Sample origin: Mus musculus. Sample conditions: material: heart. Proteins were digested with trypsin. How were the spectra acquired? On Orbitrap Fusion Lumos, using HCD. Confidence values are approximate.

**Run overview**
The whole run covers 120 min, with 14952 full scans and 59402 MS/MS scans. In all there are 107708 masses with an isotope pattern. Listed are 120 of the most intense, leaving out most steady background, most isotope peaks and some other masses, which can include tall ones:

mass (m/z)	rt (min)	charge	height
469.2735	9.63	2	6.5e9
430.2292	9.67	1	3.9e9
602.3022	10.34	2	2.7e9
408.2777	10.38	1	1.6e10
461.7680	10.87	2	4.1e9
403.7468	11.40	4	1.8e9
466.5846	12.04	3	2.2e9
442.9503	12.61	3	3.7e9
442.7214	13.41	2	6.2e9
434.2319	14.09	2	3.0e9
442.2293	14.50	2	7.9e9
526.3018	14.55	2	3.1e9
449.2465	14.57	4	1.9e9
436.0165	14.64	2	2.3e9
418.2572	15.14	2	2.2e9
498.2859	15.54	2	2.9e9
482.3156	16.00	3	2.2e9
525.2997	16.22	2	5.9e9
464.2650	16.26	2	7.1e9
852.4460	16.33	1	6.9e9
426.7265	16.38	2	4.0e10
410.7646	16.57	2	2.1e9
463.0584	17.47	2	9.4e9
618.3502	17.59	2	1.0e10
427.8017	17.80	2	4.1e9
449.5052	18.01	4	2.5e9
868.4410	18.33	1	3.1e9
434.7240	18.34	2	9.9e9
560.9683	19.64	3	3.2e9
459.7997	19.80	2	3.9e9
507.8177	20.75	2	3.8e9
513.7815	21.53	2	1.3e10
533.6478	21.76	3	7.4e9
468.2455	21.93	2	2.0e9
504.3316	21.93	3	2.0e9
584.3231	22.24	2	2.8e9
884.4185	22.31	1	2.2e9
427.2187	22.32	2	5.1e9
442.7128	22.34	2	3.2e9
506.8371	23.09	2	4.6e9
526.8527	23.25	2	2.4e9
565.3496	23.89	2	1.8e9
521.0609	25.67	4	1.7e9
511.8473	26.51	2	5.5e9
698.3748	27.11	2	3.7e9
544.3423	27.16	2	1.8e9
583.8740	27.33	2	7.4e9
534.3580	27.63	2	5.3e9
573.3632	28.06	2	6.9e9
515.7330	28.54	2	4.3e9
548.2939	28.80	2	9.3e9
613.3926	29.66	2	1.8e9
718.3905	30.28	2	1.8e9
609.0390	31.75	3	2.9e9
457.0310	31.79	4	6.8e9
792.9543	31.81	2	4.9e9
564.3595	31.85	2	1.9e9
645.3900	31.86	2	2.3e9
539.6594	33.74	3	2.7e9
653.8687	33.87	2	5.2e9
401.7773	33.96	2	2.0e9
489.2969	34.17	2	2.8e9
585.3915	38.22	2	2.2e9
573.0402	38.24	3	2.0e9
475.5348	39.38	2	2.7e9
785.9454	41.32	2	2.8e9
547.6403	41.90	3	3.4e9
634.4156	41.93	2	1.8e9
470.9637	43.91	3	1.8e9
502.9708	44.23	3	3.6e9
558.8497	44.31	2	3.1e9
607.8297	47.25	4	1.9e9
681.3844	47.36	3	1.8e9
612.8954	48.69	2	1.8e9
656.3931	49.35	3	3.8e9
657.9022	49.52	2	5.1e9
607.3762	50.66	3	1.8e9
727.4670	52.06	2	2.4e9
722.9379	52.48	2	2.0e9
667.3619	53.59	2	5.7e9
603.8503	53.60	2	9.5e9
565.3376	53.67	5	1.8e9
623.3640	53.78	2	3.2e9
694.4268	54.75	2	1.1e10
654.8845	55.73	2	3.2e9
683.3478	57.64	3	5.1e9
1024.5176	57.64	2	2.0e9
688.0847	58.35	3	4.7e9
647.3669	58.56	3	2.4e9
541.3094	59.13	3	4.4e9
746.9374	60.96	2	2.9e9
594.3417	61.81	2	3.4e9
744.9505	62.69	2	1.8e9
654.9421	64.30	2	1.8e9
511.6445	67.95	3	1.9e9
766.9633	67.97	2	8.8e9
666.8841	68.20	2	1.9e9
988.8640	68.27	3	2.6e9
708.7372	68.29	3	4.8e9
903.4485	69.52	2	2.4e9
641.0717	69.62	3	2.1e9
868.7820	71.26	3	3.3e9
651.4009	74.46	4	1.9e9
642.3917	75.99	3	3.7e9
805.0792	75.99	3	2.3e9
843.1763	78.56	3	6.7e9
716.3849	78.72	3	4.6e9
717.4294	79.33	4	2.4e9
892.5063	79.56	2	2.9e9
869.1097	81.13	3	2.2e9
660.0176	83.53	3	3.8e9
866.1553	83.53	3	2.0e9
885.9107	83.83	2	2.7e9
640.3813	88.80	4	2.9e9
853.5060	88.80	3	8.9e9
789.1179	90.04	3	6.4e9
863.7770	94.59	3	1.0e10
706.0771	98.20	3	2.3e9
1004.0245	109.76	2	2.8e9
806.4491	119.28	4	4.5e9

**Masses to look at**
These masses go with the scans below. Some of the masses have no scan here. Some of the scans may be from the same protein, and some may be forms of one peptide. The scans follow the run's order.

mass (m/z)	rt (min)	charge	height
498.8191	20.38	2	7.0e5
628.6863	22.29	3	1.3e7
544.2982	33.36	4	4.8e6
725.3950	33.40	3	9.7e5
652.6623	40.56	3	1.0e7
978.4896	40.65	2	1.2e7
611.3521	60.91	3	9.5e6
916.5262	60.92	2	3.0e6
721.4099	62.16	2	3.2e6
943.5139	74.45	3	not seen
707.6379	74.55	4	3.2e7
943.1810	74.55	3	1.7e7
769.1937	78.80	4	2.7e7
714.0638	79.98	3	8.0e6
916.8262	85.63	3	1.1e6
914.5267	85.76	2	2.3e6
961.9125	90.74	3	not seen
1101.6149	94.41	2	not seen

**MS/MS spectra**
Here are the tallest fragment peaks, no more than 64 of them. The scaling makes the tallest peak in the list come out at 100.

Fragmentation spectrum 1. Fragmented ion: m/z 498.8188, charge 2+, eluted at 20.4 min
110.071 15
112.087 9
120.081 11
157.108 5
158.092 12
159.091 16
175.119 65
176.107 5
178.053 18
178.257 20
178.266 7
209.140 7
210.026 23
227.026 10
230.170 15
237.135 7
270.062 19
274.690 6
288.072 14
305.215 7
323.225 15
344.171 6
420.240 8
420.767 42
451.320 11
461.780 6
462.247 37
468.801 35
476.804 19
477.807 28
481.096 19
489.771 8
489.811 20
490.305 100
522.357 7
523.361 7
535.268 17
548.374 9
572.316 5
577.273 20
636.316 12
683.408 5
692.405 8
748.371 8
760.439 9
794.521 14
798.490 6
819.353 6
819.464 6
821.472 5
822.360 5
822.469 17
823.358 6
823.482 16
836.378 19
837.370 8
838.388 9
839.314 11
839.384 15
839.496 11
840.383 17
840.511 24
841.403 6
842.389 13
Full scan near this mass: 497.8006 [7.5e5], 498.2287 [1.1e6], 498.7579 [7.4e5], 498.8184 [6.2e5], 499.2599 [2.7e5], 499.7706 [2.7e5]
Fragment matches: no assignments
Peptide: none found

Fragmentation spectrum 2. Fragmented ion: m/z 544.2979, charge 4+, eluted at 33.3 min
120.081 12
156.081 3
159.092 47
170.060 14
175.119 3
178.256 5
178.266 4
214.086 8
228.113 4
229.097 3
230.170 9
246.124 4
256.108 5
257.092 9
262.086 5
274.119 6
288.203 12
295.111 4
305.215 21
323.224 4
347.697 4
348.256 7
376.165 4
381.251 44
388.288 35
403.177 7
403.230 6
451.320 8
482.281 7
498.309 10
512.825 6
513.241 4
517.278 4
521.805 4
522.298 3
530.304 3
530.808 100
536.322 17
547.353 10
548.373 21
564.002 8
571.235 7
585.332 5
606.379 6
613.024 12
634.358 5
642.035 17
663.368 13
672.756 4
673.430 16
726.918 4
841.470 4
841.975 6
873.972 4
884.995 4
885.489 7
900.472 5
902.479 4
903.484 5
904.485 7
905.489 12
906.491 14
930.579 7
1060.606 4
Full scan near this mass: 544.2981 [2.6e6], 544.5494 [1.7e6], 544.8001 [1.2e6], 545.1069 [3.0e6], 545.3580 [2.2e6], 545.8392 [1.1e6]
Fragment matches:
451.320,y1
548.373,y2
381.251,y4(2+)
482.281,y6(2+)
1060.606,y7
530.808,y7(2+)
498.309,y8(3+)
536.322,y9(3+)
585.332,y10(3+)
634.358,y11(3+)
663.368,y12(3+)
274.119,b2
521.805,y7-18(2+)
522.298,y7-17(2+)
256.108,b2-18
403.177,b3-18
246.124,a2
262.086,int M[Oxidation]N
295.111,int FM[Oxidation]
513.241,int PSDGR
547.353,int NK[TMTpro]
120.081,imm F
159.092,imm W
305.215,tag ion
Peptide: WSFM[Oxidation]NK[TMTpro]PSDGRPK[TMTpro] (confidence 99%)

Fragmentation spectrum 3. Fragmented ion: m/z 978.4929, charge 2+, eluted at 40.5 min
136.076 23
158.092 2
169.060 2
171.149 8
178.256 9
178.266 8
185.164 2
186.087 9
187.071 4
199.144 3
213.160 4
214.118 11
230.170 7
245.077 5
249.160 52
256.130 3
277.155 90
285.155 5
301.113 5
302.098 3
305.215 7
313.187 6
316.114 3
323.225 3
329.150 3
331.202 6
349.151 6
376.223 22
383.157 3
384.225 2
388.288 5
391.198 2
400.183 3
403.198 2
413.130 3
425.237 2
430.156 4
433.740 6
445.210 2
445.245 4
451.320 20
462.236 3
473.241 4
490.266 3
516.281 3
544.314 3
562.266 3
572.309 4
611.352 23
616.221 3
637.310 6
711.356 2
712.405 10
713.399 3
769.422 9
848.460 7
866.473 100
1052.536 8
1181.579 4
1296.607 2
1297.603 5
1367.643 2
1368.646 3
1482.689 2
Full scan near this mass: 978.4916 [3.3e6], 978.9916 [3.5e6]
Fragment matches:
451.320,y1
611.352,y2
712.405,y3
769.422,y4
866.473,y5
1052.536,y7
1181.579,y8
1296.607,y9
1367.643,y10
277.155,b2
376.223,b3
848.460,y5-18
572.309,b5-17
249.160,a2
158.092,int NA-28
171.149,int VV-28
185.164,int LV-28
186.087,int NA
187.071,int AD
199.144,int VV
213.160,int LV
214.118,int VN
245.077,int DE
256.130,int PGT
285.155,int VNA
301.113,int NAD
302.098,int DEG
313.187,int VVN
316.114,int ADE
384.225,int VVNA
400.183,int VNAD
430.156,int NADE
136.076,imm Y
305.215,tag ion
1368.646,y10+i
Peptide: YLVVNADEGEPGTC[Carbamidomethyl]K[TMTpro] (confidence 95%)

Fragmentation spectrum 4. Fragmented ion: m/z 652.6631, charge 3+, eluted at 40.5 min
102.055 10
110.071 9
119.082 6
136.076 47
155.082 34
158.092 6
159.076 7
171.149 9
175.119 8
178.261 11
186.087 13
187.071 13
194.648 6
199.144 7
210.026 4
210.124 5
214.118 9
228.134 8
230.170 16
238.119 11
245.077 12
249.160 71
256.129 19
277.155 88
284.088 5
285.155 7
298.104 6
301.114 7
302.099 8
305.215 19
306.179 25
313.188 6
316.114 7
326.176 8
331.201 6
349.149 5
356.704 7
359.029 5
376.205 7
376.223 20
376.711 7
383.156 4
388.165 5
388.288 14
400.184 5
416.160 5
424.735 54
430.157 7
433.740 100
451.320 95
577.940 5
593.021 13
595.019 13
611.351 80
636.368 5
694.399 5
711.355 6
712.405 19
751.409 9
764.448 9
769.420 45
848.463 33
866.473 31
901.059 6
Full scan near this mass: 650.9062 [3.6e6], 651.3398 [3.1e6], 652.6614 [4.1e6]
Same neutral mass as scan 3, at another charge and at about the same time. The peaks in common include scan 3's b2, b3, y1, y2, y3, y4 and y5.
Fragment matches:
451.320,y1
611.351,y2
306.179,y2(2+)
712.405,y3
356.704,y3(2+)
769.420,y4
866.473,y5
433.740,y5(2+)
277.155,b2
376.223,b3
751.409,y4-18
376.205,y4-18(2+)
848.463,y5-18
424.735,y5-18(2+)
249.160,a2
155.082,int PG
158.092,int NA-28
159.076,int GT
171.149,int VV-28
186.087,int NA
187.071,int AD
199.144,int VV
214.118,int VN
238.119,int PGT-18
245.077,int DE
256.129,int PGT
284.088,int DEG-18
285.155,int VNA
298.104,int ADE-18
301.114,int NAD
302.099,int DEG
313.188,int VVN
316.114,int ADE
400.184,int VNAD
416.160,int PGTC[Carbamidomethyl]
430.157,int NADE
102.055,imm E
136.076,imm Y
305.215,tag ion
Peptide: YLVVNADEGEPGTC[Carbamidomethyl]K[TMTpro] (confidence 99%)

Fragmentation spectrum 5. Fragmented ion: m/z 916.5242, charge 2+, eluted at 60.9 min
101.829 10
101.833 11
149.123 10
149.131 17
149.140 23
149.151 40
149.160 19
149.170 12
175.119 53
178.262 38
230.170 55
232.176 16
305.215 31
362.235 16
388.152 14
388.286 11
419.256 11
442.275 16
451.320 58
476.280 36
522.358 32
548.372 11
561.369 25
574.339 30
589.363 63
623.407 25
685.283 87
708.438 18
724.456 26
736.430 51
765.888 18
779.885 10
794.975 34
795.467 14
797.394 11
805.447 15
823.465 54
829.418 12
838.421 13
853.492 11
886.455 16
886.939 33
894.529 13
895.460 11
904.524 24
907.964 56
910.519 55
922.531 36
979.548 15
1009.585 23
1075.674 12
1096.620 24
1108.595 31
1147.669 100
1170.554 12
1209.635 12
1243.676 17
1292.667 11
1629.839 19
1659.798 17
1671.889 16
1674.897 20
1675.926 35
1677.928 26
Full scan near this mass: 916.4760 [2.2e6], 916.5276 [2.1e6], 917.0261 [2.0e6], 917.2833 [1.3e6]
Fragment matches:
451.320,y1
522.358,y2
623.407,y3
724.456,y4
853.492,y5
910.519,y6
1009.585,y7
1096.620,y8
1243.676,y9
362.235,b1
419.256,b2
476.280,b3
589.363,b4
736.430,b5
823.465,b6
922.531,b7
979.548,b8
1108.595,b9
1209.635,b10
805.447,b6-18
904.524,b7-18
1292.667,b11-18
561.369,a4
708.438,a5
795.467,a6
305.215,tag ion
Peptide: [TMTpro]-GGGLFSVGETTAK[TMTpro] (confidence 99%)

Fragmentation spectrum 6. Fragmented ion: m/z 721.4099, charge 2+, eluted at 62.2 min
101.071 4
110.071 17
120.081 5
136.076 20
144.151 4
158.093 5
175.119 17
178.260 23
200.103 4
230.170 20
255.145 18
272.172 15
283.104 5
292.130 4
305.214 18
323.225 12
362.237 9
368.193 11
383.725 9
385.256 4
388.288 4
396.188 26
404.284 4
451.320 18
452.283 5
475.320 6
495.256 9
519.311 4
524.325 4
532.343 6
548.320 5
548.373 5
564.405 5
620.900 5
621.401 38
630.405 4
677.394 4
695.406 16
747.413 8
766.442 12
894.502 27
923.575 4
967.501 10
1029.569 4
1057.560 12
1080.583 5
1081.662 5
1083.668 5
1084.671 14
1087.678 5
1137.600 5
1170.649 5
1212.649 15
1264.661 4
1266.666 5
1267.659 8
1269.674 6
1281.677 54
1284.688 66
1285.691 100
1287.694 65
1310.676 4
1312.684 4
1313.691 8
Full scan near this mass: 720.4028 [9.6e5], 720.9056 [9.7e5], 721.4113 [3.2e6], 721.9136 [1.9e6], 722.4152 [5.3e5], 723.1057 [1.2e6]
Fragment matches:
175.119,y1
272.172,y2
385.256,y3
548.320,y4
747.413,y6
967.501,y8
1080.583,y9
362.237,b1
475.320,b2
532.343,b3
695.406,b4
766.442,b5
894.502,b6
1057.560,b7
1170.649,b8
158.093,y1-17
255.145,y2-17
677.394,b4-18
1029.569,a7
292.130,int GYA
101.071,imm Q
136.076,imm Y
305.214,tag ion
Peptide: [TMTpro]-GLGYAQYLPR (confidence 99%)

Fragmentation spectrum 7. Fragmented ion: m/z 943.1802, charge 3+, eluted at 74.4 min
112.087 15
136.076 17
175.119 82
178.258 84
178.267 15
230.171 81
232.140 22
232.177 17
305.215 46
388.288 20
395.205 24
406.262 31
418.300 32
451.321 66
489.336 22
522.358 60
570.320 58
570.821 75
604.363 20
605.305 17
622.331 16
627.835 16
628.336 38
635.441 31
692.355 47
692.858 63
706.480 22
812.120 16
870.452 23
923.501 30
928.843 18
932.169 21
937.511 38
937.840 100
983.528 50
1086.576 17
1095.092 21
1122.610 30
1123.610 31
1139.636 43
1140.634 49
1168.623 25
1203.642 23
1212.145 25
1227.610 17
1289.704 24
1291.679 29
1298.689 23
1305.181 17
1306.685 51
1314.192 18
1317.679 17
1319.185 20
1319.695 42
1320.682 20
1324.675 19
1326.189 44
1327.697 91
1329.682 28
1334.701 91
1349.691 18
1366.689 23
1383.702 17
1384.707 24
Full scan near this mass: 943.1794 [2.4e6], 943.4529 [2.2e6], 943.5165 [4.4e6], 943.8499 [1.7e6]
Fragment matches:
175.119,y1
232.140,y2
395.205,y3
622.331,y5
870.452,y7
983.528,y8
1139.636,y9
570.320,y9(2+)
627.835,y10(2+)
1383.702,y11
692.355,y11(2+)
406.262,b1
1298.689,b17(2+)
605.305,y5-17
1122.610,y9-17
1095.092,b14-17(2+)
1289.704,b17-18(2+)
937.511,precursor-17(3+)
112.087,imm R-17
136.076,imm Y
305.215,tag ion
570.821,y9(2+)+i
692.858,y11(2+)+i
937.840,precursor-17(3+)+i
1123.610,y9-17+i
1140.634,y9+i
1384.707,y11+i
Peptide: [TMTpro]-TSFGSLK[TMTpro]DEDRIFTNLYGR (confidence 99%)

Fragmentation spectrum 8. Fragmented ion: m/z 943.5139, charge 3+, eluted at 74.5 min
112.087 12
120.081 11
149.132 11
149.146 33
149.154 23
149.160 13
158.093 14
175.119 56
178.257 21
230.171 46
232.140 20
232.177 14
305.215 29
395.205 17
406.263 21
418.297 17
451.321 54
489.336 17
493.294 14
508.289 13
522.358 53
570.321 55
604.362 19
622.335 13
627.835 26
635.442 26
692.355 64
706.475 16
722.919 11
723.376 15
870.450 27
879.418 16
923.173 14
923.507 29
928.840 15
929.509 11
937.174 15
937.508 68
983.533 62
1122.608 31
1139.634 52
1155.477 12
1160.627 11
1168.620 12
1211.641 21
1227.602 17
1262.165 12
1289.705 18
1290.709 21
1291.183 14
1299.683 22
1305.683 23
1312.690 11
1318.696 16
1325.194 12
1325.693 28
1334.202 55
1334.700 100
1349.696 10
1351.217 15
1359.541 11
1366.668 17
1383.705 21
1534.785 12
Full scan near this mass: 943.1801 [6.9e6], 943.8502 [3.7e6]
Fragment matches:
175.119,y1
232.140,y2
395.205,y3
508.289,y4
622.335,y5
723.376,y6
870.450,y7
983.533,y8
1139.634,y9
570.321,y9(2+)
627.835,y10(2+)
1383.705,y11
692.355,y11(2+)
1211.641,y18(2+)
406.263,b1
493.294,b2
722.919,b8(2+)
1160.627,b15(2+)
158.093,y1-17
1122.608,y9-17
1366.668,y11-17
1289.705,b17-18(2+)
1318.696,b18-17(2+)
937.174,precursor-18(3+)
937.508,precursor-17(3+)
112.087,imm R-17
120.081,imm F
305.215,tag ion
Peptide: [TMTpro]-TSFGSLK[TMTpro]DEDRIFTNLYGR via the M+1 peak (confidence 99%)

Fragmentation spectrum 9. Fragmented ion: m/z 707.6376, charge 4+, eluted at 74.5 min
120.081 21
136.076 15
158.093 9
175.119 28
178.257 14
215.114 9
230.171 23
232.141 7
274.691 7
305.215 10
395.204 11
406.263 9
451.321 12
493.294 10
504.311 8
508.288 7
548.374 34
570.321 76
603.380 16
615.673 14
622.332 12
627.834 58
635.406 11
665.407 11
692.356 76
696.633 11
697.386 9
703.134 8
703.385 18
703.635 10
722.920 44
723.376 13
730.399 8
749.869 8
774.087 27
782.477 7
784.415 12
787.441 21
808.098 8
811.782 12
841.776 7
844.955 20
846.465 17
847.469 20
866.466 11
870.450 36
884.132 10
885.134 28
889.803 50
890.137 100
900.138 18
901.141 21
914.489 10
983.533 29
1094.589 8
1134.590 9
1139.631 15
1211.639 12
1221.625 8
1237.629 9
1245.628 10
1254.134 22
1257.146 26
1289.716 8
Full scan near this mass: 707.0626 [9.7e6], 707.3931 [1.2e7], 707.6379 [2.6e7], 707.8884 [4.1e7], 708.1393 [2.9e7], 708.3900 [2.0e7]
Same neutral mass as scan 7, in a different charge state and at about the same time. Recurring here: that scan's y3, y5, y7, y8, y9, y9(2+), y10(2+) and y11(2+).
Fragment matches:
175.119,y1
232.141,y2
395.204,y3
508.288,y4
622.332,y5
723.376,y6
870.450,y7
983.533,y8
1139.631,y9
570.321,y9(2+)
627.834,y10(2+)
692.356,y11(2+)
749.869,y12(2+)
1094.589,y16(2+)
1211.639,y18(2+)
808.098,y18(3+)
406.263,b1
493.294,b2
697.386,b4
784.415,b5
665.407,b7(2+)
722.920,b8(2+)
787.441,b9(2+)
844.955,b10(2+)
615.673,b11(3+)
774.087,b15(3+)
811.782,b16(3+)
158.093,y1-17
215.114,y2-17
1237.629,y10-17
914.489,b11-17(2+)
703.134,precursor-18(4+)
703.385,precursor-17(4+)
120.081,imm F
136.076,imm Y
305.215,tag ion
703.635,precursor-17(4+)+i
Peptide: [TMTpro]-TSFGSLK[TMTpro]DEDRIFTNLYGR (confidence 99%)
Likely interfering peptide: [TMTpro]-QAVDQISSGFFSPK[TMTpro]/3 at m/z 707.06, with y1 451.321, b2 504.311, y2 548.374, b3 603.380, y3 635.406, y4 782.477, b5 846.465

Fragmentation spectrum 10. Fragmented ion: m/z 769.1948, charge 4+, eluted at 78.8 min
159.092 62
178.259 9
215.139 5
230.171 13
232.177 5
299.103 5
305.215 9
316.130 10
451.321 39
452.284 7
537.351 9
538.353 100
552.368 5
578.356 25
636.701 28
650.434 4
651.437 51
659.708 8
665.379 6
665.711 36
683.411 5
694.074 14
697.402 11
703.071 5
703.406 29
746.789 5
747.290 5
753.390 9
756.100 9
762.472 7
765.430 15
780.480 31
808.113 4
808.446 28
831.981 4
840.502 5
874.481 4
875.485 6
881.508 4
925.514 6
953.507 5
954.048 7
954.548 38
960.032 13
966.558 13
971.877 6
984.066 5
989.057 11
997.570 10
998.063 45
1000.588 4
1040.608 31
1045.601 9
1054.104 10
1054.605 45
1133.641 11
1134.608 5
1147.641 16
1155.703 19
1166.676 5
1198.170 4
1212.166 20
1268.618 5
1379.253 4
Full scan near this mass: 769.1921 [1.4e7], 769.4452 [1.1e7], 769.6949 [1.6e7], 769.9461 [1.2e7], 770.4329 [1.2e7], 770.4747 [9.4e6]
Fragment matches:
451.321,y1
538.353,y2
651.437,y3
780.480,y4
966.558,y5
1166.676,y7
960.032,y14(2+)
452.284,b1
1155.703,b5
578.356,b5(2+)
954.548,b12(2+)
636.701,b12(3+)
998.063,b13(2+)
665.711,b13(3+)
1054.605,b14(2+)
703.406,b14(3+)
1147.641,b15(2+)
765.430,b15(3+)
1212.166,b16(2+)
808.446,b16(3+)
762.472,y4-18
683.411,b7-17(2+)
831.981,b10-17(2+)
989.057,b13-18(2+)
1045.601,b14-18(2+)
316.130,int WE
159.092,imm W
305.215,tag ion
Peptide: [TMTpro]-FVK[TMTpro]GDARPAEIDSLWEISK[TMTpro] (confidence 99%)

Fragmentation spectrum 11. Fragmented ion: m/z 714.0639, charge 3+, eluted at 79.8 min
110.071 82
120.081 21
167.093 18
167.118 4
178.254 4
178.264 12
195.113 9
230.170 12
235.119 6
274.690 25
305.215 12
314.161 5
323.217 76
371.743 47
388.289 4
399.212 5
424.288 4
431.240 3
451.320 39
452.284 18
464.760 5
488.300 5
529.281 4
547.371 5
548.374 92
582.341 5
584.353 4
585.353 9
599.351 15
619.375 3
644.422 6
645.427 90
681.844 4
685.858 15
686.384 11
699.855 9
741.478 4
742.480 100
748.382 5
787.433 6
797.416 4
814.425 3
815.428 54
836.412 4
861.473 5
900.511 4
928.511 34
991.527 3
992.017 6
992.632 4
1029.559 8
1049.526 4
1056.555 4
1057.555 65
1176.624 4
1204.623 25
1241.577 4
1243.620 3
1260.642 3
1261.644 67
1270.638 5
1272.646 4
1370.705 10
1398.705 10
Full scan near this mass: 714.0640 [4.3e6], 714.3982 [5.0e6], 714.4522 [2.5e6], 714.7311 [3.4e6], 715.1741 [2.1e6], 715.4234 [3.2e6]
Fragment matches:
451.320,y1
548.374,y2
274.690,y2(2+)
645.427,y3
323.217,y3(2+)
742.480,y4
371.743,y4(2+)
452.284,b1
599.351,b2
686.384,b3
815.428,b4
928.511,b5
1057.555,b6
1204.623,b7
1261.644,b8
1398.705,b9
699.855,b9(2+)
748.382,b10(2+)
797.416,b4-18
424.288,a1
787.433,a4
900.511,a5
1029.559,a6
1176.624,a7
1370.705,a9
167.118,int PP-28
195.113,int PP
235.119,int HP
110.071,imm H
120.081,imm F
305.215,tag ion
Peptide: [TMTpro]-FFSELEFGHPPPK[TMTpro] (confidence 99%)

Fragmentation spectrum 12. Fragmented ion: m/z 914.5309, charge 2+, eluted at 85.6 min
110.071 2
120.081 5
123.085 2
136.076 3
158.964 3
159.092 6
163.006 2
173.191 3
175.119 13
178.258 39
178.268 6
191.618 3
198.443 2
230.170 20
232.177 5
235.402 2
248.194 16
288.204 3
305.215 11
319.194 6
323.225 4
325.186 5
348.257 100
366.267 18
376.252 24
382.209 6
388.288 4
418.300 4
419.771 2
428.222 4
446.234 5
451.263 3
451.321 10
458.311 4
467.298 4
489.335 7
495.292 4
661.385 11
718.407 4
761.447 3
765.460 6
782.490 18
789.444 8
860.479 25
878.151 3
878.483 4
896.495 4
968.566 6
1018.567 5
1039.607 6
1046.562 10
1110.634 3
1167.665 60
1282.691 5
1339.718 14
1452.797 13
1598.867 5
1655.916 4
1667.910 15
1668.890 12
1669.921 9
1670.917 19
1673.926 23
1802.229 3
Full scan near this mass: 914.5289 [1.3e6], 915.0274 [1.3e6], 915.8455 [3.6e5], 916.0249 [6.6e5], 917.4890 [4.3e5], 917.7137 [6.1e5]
Fragment matches:
175.119,y1
288.204,y2
458.311,y4
782.490,y7
968.566,y8
1039.607,y9
1110.634,y10
1167.665,y11
1282.691,y12
1339.718,y13
1452.797,y14
376.252,b1
489.335,b2
661.385,b4
718.407,b5
789.444,b6
860.479,b7
1046.562,b8
765.460,y7-17
348.257,a1
761.447,a6
1018.567,a8
325.186,int PVQ
382.209,int PVQG
495.292,int PVQGL
159.092,imm W
305.215,tag ion
Peptide: [TMTpro]-ALGDGAAWPVQGLIR (confidence 90%)

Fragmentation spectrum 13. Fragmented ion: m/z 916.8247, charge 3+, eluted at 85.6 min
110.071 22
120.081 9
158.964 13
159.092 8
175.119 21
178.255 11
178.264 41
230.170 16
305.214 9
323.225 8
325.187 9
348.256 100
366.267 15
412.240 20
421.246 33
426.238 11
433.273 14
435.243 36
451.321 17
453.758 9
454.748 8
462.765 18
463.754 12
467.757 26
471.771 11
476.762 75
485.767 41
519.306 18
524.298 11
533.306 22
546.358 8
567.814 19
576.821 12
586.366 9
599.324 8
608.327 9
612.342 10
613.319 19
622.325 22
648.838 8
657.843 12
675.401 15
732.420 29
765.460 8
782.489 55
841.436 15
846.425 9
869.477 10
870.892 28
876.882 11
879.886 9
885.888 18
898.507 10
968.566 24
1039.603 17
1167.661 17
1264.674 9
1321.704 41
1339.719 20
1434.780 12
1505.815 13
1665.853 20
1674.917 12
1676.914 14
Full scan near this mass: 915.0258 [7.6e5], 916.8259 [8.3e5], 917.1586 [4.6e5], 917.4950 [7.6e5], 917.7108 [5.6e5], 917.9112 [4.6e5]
Against scan 12, this peptide measures about 920.41 Da heavier. The peaks in common include that scan's y1, y7, y8, y9 and y11.
Fragment matches:
175.119,y1
586.366,y5
782.489,y7
968.566,y8
1039.603,y9
1167.661,y11
1264.674,y12
1321.704,y13
1434.780,y14
1505.815,y15
1665.853,y16
433.273,b1
546.358,b2
675.401,b3
732.420,b4
869.477,b5
435.243,b5(2+)
485.767,b6(2+)
622.325,b8(2+)
657.843,b9(2+)
765.460,y7-17
426.238,b5-18(2+)
476.762,b6-18(2+)
533.306,b7-18(2+)
613.319,b8-18(2+)
648.838,b9-18(2+)
846.425,b14-18(2+)
325.187,int PVQ
110.071,imm H
159.092,imm W
305.214,tag ion
Peptide: [TMTpro]-QIEGHTIC[Carbamidomethyl]ALGD[Dehydrated]GAAWPVQGLIR (confidence 90%)

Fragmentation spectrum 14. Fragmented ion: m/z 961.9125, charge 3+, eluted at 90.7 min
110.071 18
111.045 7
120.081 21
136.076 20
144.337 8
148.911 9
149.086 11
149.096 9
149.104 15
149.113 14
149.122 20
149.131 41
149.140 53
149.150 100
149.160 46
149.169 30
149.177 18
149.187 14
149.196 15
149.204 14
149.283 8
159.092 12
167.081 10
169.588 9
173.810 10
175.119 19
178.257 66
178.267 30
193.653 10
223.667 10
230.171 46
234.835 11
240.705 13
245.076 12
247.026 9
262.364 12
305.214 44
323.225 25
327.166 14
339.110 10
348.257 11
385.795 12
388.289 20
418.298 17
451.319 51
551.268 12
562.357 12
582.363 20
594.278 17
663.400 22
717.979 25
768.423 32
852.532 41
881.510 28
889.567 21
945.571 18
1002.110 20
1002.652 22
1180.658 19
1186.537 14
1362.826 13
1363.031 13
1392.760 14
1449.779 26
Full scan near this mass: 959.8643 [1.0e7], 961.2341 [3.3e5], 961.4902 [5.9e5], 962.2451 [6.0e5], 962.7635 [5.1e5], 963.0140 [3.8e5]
Fragment matches:
451.319,y1
582.363,y2
768.423,y4
881.510,y5
1392.760,y9
1449.779,y10
663.400,b3
889.567,b5
1002.652,b6
717.979,b7(2+)
852.532,b10(2+)
945.571,b11(2+)
1002.110,b12(2+)
159.092,imm W
305.214,tag ion
Peptide: TK[TMTpro]EILLK[TMTpro]GPDWILGEMK[TMTpro] (confidence 99%)

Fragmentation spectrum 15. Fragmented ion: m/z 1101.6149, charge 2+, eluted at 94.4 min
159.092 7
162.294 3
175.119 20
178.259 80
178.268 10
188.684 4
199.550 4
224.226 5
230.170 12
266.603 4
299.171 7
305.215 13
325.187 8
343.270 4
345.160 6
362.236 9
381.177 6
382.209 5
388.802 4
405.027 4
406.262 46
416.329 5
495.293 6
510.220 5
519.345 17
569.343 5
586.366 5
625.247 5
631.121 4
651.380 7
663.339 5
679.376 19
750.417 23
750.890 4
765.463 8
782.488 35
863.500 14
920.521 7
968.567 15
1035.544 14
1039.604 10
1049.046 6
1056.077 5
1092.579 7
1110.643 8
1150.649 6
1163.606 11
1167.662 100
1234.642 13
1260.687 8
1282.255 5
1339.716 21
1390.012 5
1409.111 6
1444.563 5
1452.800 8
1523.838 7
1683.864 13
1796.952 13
Relative to scan 12, this peptide measures about 374.17 Da heavier. Shared peaks include scan 12's y1, y7, y8, y9, y10, y11, y13 and y14. Shifted by that mass: that scan's b1 to 750.417 (b4 here), b2 to 863.500 (b5 here), b4 to 1035.544 (b7 here), b5 to 1092.579 (b8 here), b6 to 1163.606 (b9 here).
Fragment matches:
175.119,y1
586.366,y5
782.488,y7
968.567,y8
1039.604,y9
1110.643,y10
1167.662,y11
1339.716,y13
1452.800,y14
1523.838,y15
1683.864,y16
1796.952,y17
406.262,b1
519.345,b2
679.376,b3
750.417,b4
863.500,b5
920.521,b6
1035.544,b7
1092.579,b8
1163.606,b9
1234.642,b10
569.343,y5-17
765.463,y7-17
1150.649,y11-17
651.380,a3
299.171,int QGL
325.187,int PVQ
345.160,int IC[Carbamidomethyl]A
382.209,int PVQG
495.293,int PVQGL
159.092,imm W
305.215,tag ion
Peptide: [TMTpro]-TIC[Carbamidomethyl]ALGDGAAWPVQGLIR (confidence 90%)

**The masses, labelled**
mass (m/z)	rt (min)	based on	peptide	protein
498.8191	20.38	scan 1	unassigned	-
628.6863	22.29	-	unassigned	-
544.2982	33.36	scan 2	WSFM[Oxidation]NK[TMTpro]PSDGRPK[TMTpro]	Ndufv1
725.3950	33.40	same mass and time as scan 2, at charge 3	WSFM[Oxidation]NK[TMTpro]PSDGRPK[TMTpro]	Ndufv1
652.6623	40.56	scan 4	YLVVNADEGEPGTC[Carbamidomethyl]K[TMTpro]	Ndufv1
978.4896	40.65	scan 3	YLVVNADEGEPGTC[Carbamidomethyl]K[TMTpro]	Ndufv1
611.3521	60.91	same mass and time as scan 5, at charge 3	[TMTpro]-GGGLFSVGETTAK[TMTpro]	Afg3l1
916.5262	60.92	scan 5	[TMTpro]-GGGLFSVGETTAK[TMTpro]	Afg3l1
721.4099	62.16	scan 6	[TMTpro]-GLGYAQYLPR	Afg3l1
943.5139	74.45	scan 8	[TMTpro]-TSFGSLK[TMTpro]DEDRIFTNLYGR via the M+1 peak	Ndufv1
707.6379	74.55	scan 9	[TMTpro]-TSFGSLK[TMTpro]DEDRIFTNLYGR	Ndufv1
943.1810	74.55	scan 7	[TMTpro]-TSFGSLK[TMTpro]DEDRIFTNLYGR	Ndufv1
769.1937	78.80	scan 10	[TMTpro]-FVK[TMTpro]GDARPAEIDSLWEISK[TMTpro]	Ndufv1
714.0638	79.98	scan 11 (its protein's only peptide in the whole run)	[TMTpro]-FFSELEFGHPPPK[TMTpro]	Sorbs2 (or a close relative) (rests on one peptide)
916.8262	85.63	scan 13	[TMTpro]-QIEGHTIC[Carbamidomethyl]ALGD[Dehydrated]GAAWPVQGLIR	Ndufv1
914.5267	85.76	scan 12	[TMTpro]-ALGDGAAWPVQGLIR	Ndufv1
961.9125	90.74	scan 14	TK[TMTpro]EILLK[TMTpro]GPDWILGEMK[TMTpro]	Ndufv1
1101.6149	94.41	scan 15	[TMTpro]-TIC[Carbamidomethyl]ALGDGAAWPVQGLIR	Ndufv1

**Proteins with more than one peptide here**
- Scans 2, 3, 4, 7, 8, 9, 10, 12, 13, 14 and 15: 8 peptides of NADH dehydrogenase [ubiquinone] flavoprotein 1, mitochondrial (Ndufv1, Q91YT0). These scans cover residues 30-48, 65-81, 99-126 and 399-440 of its 464 residues.
- Scans 5 and 6: 2 peptides of Mitochondrial inner membrane m-AAA protease component AFG3L1 (Afg3l1, Q920A7). These scans cover residues 277-289 and 594-603 of its 789 residues.